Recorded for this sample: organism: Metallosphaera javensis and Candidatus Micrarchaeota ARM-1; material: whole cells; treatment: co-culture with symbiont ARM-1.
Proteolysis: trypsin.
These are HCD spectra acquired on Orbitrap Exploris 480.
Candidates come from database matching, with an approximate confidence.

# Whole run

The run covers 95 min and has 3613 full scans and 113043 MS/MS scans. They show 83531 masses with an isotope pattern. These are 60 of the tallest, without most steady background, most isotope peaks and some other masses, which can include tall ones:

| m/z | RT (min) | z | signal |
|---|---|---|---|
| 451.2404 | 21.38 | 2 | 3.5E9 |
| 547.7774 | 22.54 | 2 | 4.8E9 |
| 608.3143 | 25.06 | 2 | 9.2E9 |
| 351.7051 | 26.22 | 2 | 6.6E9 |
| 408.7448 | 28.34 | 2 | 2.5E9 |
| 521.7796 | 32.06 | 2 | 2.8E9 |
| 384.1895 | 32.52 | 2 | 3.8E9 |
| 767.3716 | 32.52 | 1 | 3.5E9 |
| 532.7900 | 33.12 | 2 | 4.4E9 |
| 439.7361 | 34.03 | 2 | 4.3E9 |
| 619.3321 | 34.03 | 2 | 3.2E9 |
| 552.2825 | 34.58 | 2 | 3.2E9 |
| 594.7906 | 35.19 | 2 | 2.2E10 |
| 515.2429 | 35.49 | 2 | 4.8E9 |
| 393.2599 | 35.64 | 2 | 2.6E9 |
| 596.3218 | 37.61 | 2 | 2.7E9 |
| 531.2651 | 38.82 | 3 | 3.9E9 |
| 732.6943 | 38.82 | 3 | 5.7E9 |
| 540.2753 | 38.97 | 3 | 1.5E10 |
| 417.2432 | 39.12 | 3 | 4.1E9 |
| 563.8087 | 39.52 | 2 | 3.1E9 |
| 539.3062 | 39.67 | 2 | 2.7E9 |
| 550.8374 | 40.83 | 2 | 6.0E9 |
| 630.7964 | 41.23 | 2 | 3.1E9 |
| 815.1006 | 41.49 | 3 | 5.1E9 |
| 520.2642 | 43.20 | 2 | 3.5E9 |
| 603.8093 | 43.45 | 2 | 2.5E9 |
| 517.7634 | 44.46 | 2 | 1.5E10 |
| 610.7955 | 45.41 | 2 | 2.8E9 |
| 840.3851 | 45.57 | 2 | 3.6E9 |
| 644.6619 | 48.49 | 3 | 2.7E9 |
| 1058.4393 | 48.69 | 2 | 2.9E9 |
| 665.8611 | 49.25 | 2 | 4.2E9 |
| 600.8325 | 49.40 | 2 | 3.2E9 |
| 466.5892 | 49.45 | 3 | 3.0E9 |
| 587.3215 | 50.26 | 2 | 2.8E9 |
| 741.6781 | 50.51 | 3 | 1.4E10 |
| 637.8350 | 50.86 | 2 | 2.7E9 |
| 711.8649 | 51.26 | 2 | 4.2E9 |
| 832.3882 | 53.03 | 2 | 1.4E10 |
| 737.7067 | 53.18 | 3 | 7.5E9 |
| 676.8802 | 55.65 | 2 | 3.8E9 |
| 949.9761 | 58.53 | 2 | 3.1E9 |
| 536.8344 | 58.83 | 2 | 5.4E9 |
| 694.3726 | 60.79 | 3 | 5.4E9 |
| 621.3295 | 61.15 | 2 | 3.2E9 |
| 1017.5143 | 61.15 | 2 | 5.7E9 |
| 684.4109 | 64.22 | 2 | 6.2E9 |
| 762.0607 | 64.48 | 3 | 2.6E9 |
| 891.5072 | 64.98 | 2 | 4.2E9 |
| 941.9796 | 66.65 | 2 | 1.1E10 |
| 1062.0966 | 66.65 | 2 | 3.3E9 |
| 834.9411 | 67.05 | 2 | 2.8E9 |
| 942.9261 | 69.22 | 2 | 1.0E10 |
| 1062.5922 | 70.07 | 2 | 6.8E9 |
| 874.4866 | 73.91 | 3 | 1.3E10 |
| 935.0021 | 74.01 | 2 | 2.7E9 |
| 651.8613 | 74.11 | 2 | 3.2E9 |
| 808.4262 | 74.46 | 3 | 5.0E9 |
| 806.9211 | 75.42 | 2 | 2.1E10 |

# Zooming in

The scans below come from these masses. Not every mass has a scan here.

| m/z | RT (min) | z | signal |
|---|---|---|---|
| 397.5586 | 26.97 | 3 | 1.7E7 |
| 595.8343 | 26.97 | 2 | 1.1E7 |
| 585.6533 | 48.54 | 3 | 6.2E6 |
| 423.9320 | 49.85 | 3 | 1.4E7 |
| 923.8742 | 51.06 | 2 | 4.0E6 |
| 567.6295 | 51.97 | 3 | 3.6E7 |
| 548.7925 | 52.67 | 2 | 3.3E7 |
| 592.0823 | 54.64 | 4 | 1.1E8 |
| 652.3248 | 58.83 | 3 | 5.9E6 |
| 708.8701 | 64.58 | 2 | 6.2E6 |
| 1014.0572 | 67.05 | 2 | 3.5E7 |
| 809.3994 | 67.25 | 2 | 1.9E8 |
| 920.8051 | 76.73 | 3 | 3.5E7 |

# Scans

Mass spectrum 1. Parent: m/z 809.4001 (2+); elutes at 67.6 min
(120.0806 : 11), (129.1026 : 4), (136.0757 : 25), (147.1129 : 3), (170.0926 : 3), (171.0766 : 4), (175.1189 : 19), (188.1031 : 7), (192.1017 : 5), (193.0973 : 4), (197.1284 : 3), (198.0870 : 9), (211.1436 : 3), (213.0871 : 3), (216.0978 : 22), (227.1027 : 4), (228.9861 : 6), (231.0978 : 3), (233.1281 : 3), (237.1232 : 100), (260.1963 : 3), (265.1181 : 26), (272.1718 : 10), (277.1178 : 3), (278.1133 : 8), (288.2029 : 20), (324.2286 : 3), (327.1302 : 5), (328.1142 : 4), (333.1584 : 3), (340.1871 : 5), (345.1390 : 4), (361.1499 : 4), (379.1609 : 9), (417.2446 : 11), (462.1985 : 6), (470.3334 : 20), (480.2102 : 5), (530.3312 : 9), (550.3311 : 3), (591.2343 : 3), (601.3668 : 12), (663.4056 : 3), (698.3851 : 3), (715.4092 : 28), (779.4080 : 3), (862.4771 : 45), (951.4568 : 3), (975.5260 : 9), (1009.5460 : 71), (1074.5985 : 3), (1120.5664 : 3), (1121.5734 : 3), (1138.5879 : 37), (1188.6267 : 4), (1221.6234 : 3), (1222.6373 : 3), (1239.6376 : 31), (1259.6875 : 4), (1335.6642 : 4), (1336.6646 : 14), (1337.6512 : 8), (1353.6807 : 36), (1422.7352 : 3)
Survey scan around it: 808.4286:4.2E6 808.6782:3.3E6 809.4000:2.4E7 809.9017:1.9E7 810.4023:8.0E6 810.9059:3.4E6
Identified fragments: 175.1189 is y1 +R | 288.2029 is y2 +L | 417.2446 is y3 +E | 530.3312 is y4 +L | 601.3668 is y5 +A | 715.4092 is y6 +N | 862.4771 is y7 +F | 1009.5460 is y8 +F | 1138.5879 is y9 +E | 1239.6376 is y10 +T | 1353.6807 is y11 +N | 265.1181 is b2 +TY | 379.1609 is b3 +N | 480.2102 is b4 +T | 698.3851 is y6-NH3 | 1221.6234 is y10-H2O | 1335.6642 is y11-H2O | 1336.6646 is y11-NH3 | 361.1499 is b3-H2O | 462.1985 is b4-H2O | 237.1232 is a2 | 188.1031 is internal NT-CO | 198.0870 is internal NT-H2O | 213.0871 is internal TE-H2O | 216.0978 is internal NT | 231.0978 is internal TE | 277.1178 is internal EF | 278.1133 is internal YN | 327.1302 is internal NTE-H2O | 333.1584 is internal FNA | 345.1390 is internal NTE | 120.0806 is imm F | 136.0757 is imm Y | 1222.6373 is y10-H2O+i
Candidate: TYNTEFFNALELR (prob. 0.99)

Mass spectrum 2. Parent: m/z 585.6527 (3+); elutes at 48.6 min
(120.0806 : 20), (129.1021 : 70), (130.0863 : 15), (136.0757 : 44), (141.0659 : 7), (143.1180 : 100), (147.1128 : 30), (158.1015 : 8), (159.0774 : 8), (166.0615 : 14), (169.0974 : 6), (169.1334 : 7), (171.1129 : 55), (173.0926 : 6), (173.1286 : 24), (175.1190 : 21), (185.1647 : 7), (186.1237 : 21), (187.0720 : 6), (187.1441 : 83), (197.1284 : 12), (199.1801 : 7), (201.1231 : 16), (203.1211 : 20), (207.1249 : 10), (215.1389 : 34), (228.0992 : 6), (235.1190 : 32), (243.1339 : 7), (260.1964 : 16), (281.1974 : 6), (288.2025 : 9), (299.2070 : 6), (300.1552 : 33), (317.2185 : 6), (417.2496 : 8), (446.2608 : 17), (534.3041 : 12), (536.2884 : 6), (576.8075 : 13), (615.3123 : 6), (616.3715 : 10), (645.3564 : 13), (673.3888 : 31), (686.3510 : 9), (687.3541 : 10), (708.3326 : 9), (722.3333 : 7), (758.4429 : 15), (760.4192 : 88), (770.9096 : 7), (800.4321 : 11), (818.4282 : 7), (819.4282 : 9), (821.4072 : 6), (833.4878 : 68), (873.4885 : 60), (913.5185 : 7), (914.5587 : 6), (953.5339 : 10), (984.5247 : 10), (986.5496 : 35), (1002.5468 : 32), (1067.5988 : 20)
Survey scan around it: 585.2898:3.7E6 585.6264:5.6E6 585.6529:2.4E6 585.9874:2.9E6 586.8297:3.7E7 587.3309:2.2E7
Identified fragments: 175.1190 is y1 +R | 288.2025 is y2 +I | 833.4878 is y7 | 417.2496 is y7^2 | 1067.5988 is y9 +PH | 534.3041 is y9^2 | 770.9096 is y14^2 | 215.1389 is b2 +TL | 186.1237 is y3-H2O^2 | 197.1284 is b2-H2O | 187.1441 is a2 | 136.0757 is imm Y
Candidate: TLGTSLDPHPAYLTIR (prob. 0.90)

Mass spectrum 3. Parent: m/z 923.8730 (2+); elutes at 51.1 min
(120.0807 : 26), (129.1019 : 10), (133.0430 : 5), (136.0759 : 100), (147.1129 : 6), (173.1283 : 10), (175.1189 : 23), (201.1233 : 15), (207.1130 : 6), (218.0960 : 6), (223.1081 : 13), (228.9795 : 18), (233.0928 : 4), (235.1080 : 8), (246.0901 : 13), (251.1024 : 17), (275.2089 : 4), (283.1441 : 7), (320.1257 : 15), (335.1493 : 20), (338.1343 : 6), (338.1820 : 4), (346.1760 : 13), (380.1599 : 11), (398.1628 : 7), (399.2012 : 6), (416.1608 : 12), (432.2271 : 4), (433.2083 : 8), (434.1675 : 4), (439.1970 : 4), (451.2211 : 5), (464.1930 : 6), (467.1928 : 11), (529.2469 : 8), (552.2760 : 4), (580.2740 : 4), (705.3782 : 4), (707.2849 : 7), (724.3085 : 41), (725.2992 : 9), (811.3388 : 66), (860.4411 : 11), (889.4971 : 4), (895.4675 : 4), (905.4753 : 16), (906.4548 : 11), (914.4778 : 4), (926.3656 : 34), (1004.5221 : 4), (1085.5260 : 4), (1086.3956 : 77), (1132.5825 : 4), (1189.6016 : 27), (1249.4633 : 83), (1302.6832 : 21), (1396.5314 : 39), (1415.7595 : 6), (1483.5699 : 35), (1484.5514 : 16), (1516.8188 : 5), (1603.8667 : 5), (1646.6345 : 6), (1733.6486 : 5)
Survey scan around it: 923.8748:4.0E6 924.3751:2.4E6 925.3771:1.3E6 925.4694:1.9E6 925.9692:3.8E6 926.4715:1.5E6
Identified fragments: 175.1189 is y1 +R | 335.1493 is y2 +C[Carbamidomethyl] | 464.1930 is y3 +E | 724.3085 is y5 +PY | 811.3388 is y6 +S | 926.3656 is y7 +D | 1086.3956 is y8 +C[Carbamidomethyl] | 1249.4633 is y9 +Y | 1396.5314 is y10 +F | 1483.5699 is y11 +S | 1646.6345 is y12 +Y | 1733.6486 is y13 +S | 201.1233 is b2 +LS | 451.2211 is b4 +YS | 707.2849 is y5-NH3 | 346.1760 is b3-H2O | 433.2083 is b4-H2O | 580.2740 is b5-H2O | 173.1283 is a2 | 207.1130 is internal SF-CO | 223.1081 is internal SY-CO | 233.0928 is internal SY-H2O | 235.1080 is internal SF | 251.1024 is internal SY | 320.1257 is internal SYS-H2O | 338.1343 is internal SYS | 120.0807 is imm F | 133.0430 is imm C(cam) | 136.0759 is imm Y
Candidate: LSYSFYC[Carbamidomethyl]DSPYEC[Carbamidomethyl]R (prob. 0.99)

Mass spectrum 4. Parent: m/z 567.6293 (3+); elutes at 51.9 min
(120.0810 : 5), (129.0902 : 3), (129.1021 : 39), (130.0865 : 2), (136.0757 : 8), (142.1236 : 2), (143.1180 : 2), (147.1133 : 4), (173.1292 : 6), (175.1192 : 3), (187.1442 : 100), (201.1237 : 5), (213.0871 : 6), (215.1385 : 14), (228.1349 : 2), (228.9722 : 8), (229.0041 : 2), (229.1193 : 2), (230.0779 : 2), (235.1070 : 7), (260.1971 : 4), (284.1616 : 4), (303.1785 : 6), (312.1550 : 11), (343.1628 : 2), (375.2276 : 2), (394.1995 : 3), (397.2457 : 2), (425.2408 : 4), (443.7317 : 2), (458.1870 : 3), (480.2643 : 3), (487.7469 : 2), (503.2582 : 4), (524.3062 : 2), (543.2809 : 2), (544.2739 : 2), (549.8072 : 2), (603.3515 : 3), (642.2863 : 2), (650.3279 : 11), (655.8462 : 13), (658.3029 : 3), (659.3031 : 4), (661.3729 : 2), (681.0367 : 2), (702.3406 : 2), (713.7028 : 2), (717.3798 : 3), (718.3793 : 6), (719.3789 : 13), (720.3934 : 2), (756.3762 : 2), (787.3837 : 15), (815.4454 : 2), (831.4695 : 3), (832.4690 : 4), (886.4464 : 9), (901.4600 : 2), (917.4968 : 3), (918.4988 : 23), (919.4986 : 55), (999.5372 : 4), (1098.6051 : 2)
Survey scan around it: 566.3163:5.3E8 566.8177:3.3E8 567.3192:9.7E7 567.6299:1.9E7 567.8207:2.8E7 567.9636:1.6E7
Identified fragments: 175.1192 is y1 +R | 303.1785 is y2 +Q | 503.2582 is y4 +AE | 650.3279 is y5 +F | 787.3837 is y6 +H | 394.1995 is y6^2 | 886.4464 is y7 +V | 443.7317 is y7^2 | 999.5372 is y8 +I | 1098.6051 is y9 +V | 549.8072 is y9^2 | 655.8462 is y11^2 +PD | 480.2643 is y12^3 +K | 702.3406 is b6 | 343.1628 is b6-NH3^2 | 235.1070 is a2 | 120.0810 is imm F
Candidate: DFKPDVIVHFAEQR (prob. 0.99)

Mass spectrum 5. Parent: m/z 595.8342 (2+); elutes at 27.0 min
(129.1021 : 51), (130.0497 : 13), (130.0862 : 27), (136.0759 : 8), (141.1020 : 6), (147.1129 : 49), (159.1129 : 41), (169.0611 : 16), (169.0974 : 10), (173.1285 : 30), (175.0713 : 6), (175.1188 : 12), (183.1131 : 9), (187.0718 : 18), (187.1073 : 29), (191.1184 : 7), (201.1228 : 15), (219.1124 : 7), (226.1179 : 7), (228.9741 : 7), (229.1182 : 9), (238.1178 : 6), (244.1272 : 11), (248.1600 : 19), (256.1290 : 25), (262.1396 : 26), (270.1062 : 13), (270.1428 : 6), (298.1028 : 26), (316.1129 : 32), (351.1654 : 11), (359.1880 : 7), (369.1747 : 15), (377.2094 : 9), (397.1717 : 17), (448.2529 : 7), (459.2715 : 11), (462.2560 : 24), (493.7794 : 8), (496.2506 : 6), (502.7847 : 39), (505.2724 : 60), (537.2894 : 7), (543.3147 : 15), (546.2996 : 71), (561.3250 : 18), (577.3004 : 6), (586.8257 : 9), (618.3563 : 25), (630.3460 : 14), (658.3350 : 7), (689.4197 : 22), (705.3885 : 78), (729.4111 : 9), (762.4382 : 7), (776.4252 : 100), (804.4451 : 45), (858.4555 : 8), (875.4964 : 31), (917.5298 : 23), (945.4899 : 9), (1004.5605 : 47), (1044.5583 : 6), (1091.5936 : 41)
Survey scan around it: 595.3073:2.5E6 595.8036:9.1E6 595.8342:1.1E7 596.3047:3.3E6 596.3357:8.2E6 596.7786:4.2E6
Identified fragments: 147.1129 is y1 +K | 262.1396 is y2 +D | 462.2560 is y4 +SL | 561.3250 is y5 +V | 689.4197 is y6 +K | 804.4451 is y7 +D | 917.5298 is y8 +L | 459.2715 is y8^2 | 1004.5605 is y9 +S | 502.7847 is y9^2 | 1091.5936 is y10 +S | 546.2996 is y10^2 | 187.1073 is b2 +VS | 630.3460 is b6 | 729.4111 is b7 +V | 1044.5583 is b10 +SLD | 129.1021 is y1-H2O | 130.0862 is y1-NH3 | 244.1272 is y2-H2O | 543.3147 is y5-H2O | 493.7794 is y9-H2O^2 | 169.0974 is b2-H2O | 256.1290 is b3-H2O | 159.1129 is a2 | 586.8257 is precursor-H2O^2 | 173.1285 is internal SL-CO | 175.0713 is internal SS | 183.1131 is internal SL-H2O | 201.1228 is internal SL | 229.1182 is internal LD
Candidate: VSSLDKVSLDK (prob. 0.99)

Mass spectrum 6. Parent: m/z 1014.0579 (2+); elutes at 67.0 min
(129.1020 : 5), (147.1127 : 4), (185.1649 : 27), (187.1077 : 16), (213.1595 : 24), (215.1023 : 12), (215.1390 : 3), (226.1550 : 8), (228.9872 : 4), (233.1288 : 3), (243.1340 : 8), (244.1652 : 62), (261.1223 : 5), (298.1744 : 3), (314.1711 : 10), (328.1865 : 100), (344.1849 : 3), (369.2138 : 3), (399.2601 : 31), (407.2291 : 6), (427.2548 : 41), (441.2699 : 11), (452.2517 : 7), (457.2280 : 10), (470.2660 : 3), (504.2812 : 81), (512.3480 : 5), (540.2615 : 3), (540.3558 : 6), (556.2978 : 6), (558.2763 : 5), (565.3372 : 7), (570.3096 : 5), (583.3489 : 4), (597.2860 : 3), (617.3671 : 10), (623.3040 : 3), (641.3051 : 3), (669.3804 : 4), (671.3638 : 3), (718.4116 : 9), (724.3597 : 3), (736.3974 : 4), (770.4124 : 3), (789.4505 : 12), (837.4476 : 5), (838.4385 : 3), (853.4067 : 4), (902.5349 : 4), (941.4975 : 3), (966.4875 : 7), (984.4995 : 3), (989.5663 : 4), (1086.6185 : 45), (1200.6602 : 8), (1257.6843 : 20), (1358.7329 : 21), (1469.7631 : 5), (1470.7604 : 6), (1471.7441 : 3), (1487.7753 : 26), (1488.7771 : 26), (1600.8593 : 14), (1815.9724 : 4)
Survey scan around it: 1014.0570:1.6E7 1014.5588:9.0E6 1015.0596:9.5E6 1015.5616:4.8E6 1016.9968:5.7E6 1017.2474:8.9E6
Identified fragments: 147.1127 is y1 +K | 244.1652 is y2 +P | 407.2291 is y3 +Y | 504.2812 is y4 +P | 617.3671 is y5 +I | 718.4116 is y6 +T | 789.4505 is y7 +A | 902.5349 is y8 +L | 989.5663 is y9 +S | 1086.6185 is y10 +P | 1200.6602 is y11 +N | 1257.6843 is y12 +G | 1358.7329 is y13 +T | 1487.7753 is y14 +E | 1600.8593 is y15 +I | 213.1595 is b2 +LV | 328.1865 is b3 +D | 427.2548 is b4 +V | 669.3804 is b6 +IE | 941.4975 is b9 +TGN | 129.1020 is y1-H2O | 226.1550 is y2-H2O | 1469.7631 is y14-H2O | 185.1649 is a2 | 399.2601 is a4 | 187.1077 is internal VD-CO | 215.1023 is internal VD | 215.1390 is internal TI | 233.1288 is internal PY-CO | 243.1340 is internal IE | 261.1223 is internal PY | 298.1744 is internal PSL | 314.1711 is internal VDV | 369.2138 is internal PSLA | 457.2280 is internal DVIE | 583.3489 is internal PSLATI | 1470.7604 is y14-H2O+i | 1488.7771 is y14+i
Candidate: LVDVIETGNPSLATIPYPK (prob. 0.99)

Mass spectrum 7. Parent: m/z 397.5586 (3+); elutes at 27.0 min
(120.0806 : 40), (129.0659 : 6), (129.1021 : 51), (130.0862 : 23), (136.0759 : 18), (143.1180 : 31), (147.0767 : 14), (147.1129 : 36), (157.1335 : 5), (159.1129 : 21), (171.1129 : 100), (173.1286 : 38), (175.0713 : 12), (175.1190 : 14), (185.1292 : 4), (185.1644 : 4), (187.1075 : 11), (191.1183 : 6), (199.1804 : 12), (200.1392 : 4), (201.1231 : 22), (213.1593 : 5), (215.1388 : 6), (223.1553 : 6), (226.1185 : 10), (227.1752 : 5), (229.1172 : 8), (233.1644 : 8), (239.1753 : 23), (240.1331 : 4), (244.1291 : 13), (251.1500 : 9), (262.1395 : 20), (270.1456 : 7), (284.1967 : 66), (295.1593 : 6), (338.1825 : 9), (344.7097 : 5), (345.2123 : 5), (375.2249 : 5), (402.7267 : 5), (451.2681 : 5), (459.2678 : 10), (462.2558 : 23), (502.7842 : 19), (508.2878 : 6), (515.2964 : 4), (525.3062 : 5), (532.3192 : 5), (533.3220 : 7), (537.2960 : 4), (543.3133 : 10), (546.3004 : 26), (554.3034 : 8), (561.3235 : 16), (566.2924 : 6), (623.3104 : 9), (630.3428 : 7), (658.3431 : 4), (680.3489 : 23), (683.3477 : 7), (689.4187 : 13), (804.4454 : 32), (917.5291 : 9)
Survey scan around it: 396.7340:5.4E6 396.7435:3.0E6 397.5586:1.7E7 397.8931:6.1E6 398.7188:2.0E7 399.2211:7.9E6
Same neutral mass as scan 5, in a different charge state and at about the same time. The peaks in common include that scan's y4, y5, y6, y7, y8, y8^2, y9^2 and y10^2.
Identified fragments: 147.1129 is y1 +K | 262.1395 is y2 +D | 375.2249 is y3 +L | 462.2558 is y4 +S | 561.3235 is y5 +V | 689.4187 is y6 +K | 345.2123 is y6^2 | 804.4454 is y7 +D | 402.7267 is y7^2 | 917.5291 is y8 +L | 459.2678 is y8^2 | 502.7842 is y9^2 +S | 546.3004 is y10^2 +S | 187.1075 is b2 +VS | 630.3428 is b6 | 129.1021 is y1-H2O | 130.0862 is y1-NH3 | 244.1291 is y2-H2O | 543.3133 is y5-H2O | 537.2960 is y10-H2O^2 | 159.1129 is a2
Candidate: VSSLDKVSLDK (prob. 0.99)

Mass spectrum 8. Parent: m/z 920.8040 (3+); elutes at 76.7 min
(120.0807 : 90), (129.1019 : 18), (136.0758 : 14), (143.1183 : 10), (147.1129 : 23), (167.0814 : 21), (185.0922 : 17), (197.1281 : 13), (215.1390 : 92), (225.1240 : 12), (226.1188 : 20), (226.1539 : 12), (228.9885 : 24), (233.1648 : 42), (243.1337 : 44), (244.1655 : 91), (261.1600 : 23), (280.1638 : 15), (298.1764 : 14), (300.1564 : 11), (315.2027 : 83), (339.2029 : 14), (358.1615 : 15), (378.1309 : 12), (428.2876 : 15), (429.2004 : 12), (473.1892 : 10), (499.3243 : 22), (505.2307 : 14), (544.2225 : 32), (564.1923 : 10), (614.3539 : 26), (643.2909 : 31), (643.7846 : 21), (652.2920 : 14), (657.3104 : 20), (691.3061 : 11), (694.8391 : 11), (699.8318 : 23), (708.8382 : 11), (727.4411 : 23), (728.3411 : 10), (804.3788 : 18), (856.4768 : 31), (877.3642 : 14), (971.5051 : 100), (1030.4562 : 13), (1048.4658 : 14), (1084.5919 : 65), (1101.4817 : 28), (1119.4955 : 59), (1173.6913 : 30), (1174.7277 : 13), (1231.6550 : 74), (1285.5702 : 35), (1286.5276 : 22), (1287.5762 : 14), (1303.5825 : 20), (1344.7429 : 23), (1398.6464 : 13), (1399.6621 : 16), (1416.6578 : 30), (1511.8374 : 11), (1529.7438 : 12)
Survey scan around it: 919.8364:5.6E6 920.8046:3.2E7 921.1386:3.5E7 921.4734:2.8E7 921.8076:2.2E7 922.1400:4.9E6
Identified fragments: 147.1129 is y1 +K | 244.1655 is y2 +P | 315.2027 is y3 +A | 428.2876 is y4 +I | 499.3243 is y5 +A | 614.3539 is y6 +D | 727.4411 is y7 +I | 856.4768 is y8 +E | 971.5051 is y9 +D | 1084.5919 is y10 +I | 1231.6550 is y11 +F | 1344.7429 is y12 +I | 243.1337 is b2 +EI | 505.2307 is b4 +FD | 1048.4658 is b9 | 1119.4955 is b10 +A | 1303.5825 is b12 +PS | 652.2920 is b12^2 | 1416.6578 is b13 +I | 708.8382 is b13^2 | 1529.7438 is b14 +I | 129.1019 is y1-H2O | 226.1539 is y2-H2O | 298.1764 is y3-NH3 | 225.1240 is b2-H2O | 1030.4562 is b9-H2O | 1101.4817 is b10-H2O | 1285.5702 is b12-H2O | 643.2909 is b12-H2O^2 | 643.7846 is b12-NH3^2 | 1398.6464 is b13-H2O | 699.8318 is b13-H2O^2 | 215.1390 is a2 | 167.0814 is internal PS-H2O | 185.0922 is internal PS | 233.1648 is internal IF-CO | 261.1600 is internal IF | 300.1564 is internal IDA | 358.1615 is internal IDE | 378.1309 is internal FDD | 429.2004 is internal EIDA | 473.1892 is internal DEID | 120.0807 is imm F
Candidate: EIFDDADKNAPSIIFIDEIDAIAPK (prob. 0.99)

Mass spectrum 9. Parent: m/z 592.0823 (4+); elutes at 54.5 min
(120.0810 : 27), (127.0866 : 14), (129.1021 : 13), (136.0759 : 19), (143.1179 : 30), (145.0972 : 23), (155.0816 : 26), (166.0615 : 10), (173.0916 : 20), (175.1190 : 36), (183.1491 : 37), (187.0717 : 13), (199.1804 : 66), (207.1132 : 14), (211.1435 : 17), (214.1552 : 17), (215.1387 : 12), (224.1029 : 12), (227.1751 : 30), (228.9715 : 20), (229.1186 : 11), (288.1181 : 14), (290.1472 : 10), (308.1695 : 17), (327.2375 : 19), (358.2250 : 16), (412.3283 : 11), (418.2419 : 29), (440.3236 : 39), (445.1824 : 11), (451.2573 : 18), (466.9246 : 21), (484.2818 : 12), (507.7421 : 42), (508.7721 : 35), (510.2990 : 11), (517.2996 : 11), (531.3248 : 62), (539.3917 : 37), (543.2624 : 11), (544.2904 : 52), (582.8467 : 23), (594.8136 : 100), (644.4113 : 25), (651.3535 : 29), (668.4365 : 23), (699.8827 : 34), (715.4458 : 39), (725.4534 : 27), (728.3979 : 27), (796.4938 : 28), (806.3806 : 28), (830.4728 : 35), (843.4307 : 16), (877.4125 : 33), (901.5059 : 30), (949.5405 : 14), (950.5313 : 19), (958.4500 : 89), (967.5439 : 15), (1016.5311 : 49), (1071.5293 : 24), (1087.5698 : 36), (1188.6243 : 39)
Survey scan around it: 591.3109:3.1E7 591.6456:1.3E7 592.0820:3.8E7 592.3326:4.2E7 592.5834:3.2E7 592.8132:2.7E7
Identified fragments: nothing assigned
Candidate: unidentified

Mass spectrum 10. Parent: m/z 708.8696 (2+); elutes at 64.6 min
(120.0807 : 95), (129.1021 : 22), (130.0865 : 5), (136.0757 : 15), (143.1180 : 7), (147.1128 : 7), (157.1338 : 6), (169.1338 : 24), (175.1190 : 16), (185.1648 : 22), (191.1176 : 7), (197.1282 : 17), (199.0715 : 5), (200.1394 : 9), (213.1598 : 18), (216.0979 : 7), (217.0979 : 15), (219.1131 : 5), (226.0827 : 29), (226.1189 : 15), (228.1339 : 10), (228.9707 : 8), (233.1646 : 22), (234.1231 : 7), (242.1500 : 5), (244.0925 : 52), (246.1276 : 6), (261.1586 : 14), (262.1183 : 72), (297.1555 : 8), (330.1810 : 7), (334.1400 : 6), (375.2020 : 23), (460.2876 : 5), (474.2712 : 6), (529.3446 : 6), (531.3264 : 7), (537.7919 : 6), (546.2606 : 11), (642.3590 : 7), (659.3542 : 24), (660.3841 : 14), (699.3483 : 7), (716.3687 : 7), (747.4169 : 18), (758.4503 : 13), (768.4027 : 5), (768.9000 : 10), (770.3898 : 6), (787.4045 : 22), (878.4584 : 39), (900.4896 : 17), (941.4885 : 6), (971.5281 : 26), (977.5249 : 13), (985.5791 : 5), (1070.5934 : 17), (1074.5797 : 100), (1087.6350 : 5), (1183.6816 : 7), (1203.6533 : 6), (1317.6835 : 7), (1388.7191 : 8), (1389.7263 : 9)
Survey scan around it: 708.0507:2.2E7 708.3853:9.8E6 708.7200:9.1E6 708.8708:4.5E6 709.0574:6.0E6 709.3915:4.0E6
Identified fragments: 175.1190 is y1 +R | 529.3446 is y5 | 660.3841 is y6 +M | 747.4169 is y7 +S | 878.4584 is y8 +M | 977.5249 is y9 +V | 1074.5797 is y10 +P | 537.7919 is y10^2 | 244.0925 is b2 +EN | 226.0827 is b2-H2O | 216.0979 is a2 | 242.1500 is internal AGL
Candidate: ENVPVMSMAGLIR (prob. 0.99)

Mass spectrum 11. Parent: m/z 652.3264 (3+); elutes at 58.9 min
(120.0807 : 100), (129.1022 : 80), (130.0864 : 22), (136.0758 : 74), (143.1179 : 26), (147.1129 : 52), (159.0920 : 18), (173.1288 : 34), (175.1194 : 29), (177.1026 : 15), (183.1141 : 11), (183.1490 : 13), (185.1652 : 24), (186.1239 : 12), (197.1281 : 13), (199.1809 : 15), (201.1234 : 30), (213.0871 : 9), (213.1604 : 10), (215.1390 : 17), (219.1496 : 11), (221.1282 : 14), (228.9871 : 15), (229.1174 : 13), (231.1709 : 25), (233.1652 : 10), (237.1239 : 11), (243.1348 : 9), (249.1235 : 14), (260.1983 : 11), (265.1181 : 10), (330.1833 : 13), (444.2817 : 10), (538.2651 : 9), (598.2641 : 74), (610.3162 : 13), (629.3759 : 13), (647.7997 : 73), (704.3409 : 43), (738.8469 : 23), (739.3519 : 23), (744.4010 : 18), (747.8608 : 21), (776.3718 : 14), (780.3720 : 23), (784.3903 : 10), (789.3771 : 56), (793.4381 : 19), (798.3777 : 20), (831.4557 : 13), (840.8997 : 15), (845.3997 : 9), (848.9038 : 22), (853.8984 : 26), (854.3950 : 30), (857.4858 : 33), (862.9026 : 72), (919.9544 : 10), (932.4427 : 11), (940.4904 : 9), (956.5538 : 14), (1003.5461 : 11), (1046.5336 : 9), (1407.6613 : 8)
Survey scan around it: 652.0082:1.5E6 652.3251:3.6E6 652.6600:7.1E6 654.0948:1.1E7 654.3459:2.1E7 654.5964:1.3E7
Identified fragments: 231.1709 is y2 +LV | 1003.5461 is y9 | 598.2641 is b9^2 | 647.7997 is b10^2 +V | 1407.6613 is b11 +L | 704.3409 is b11^2 | 747.8608 is b12^2 +S | 798.3777 is b13^2 +T | 862.9026 is b14^2 +E | 213.1604 is y2-H2O | 738.8469 is b12-H2O^2 | 739.3519 is b12-NH3^2 | 789.3771 is b13-H2O^2 | 853.8984 is b14-H2O^2 | 854.3950 is b14-NH3^2 | 173.1288 is internal LS-CO | 183.1141 is internal LS-H2O | 201.1234 is internal LS | 215.1390 is internal EL-CO | 229.1174 is internal D[Methyl]V | 243.1348 is internal EL | 120.0807 is imm F
Candidate: KFMEEMRND[Methyl]VLSTELV (prob. 0.15); else KFME[Methyl]EMRNDVLSTELV (prob. 0.05); else KFMEE[Methyl]MRNDVLSTELV (prob. 0.05); else K[Methyl]FMEEMRNDVLSTELV (prob. 0.05)
These differ only in where the modification sits.

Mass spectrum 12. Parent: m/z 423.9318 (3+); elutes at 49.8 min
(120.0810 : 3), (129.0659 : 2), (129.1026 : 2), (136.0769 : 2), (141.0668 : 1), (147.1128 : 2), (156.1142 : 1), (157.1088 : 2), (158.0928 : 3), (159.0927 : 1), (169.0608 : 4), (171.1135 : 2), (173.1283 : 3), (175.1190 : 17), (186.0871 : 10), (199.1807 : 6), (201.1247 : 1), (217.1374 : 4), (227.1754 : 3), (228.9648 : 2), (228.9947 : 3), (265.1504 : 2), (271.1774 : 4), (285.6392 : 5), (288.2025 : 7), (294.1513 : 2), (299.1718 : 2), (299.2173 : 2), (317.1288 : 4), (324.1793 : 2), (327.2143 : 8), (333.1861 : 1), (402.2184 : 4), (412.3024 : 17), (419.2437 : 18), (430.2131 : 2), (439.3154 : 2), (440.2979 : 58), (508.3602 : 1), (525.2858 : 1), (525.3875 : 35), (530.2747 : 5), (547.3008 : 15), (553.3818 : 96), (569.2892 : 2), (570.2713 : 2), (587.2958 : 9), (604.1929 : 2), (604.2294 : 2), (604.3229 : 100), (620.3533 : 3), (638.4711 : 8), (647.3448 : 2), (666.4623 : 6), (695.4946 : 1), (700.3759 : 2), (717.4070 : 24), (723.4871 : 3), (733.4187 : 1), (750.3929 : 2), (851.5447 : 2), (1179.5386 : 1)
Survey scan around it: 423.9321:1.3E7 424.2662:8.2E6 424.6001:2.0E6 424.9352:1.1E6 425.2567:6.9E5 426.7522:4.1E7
Identified fragments: 175.1190 is y1 +R | 288.2025 is y2 +L | 419.2437 is y3 +M | 547.3008 is y4 +Q | 604.3229 is y5 +G | 717.4070 is y6 +I | 327.2143 is b3 +RVA | 440.2979 is b4 +L | 553.3818 is b5 +L | 666.4623 is b6 +I | 723.4871 is b7 +G | 851.5447 is b8 +Q | 157.1088 is y1-H2O | 158.0928 is y1-NH3 | 271.1774 is y2-NH3 | 402.2184 is y3-NH3 | 530.2747 is y4-NH3 | 587.2958 is y5-NH3 | 294.1513 is y5-NH3^2 | 700.3759 is y6-NH3 | 120.0810 is b2-NH3^2 | 299.2173 is a3 | 412.3024 is a4 | 525.3875 is a5 | 638.4711 is a6 | 695.4946 is a7 | 171.1135 is internal VA | 186.0871 is internal GQ | 199.1807 is internal LL-CO | 227.1754 is internal LL | 299.1718 is internal IGQ | 317.1288 is internal GQM | 430.2131 is internal IGQM
Candidate: RVALLIGQMLR (prob. 0.99)

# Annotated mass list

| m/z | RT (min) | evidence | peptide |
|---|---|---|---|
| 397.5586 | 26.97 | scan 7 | VSSLDKVSLDK |
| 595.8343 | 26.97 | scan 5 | VSSLDKVSLDK |
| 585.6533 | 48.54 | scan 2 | TLGTSLDPHPAYLTIR |
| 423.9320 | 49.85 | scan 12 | RVALLIGQMLR |
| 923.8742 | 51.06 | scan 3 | LSYSFYC[Carbamidomethyl]DSPYEC[Carbamidomethyl]R |
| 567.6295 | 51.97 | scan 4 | DFKPDVIVHFAEQR |
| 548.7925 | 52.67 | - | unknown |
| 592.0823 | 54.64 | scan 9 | unknown |
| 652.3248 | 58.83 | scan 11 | KFMEEMRND[Methyl]VLSTELV (only a guess) |
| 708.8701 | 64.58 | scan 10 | ENVPVMSMAGLIR |
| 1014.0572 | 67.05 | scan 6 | LVDVIETGNPSLATIPYPK |
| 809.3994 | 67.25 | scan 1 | TYNTEFFNALELR |
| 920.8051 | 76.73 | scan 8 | EIFDDADKNAPSIIFIDEIDAIAPK |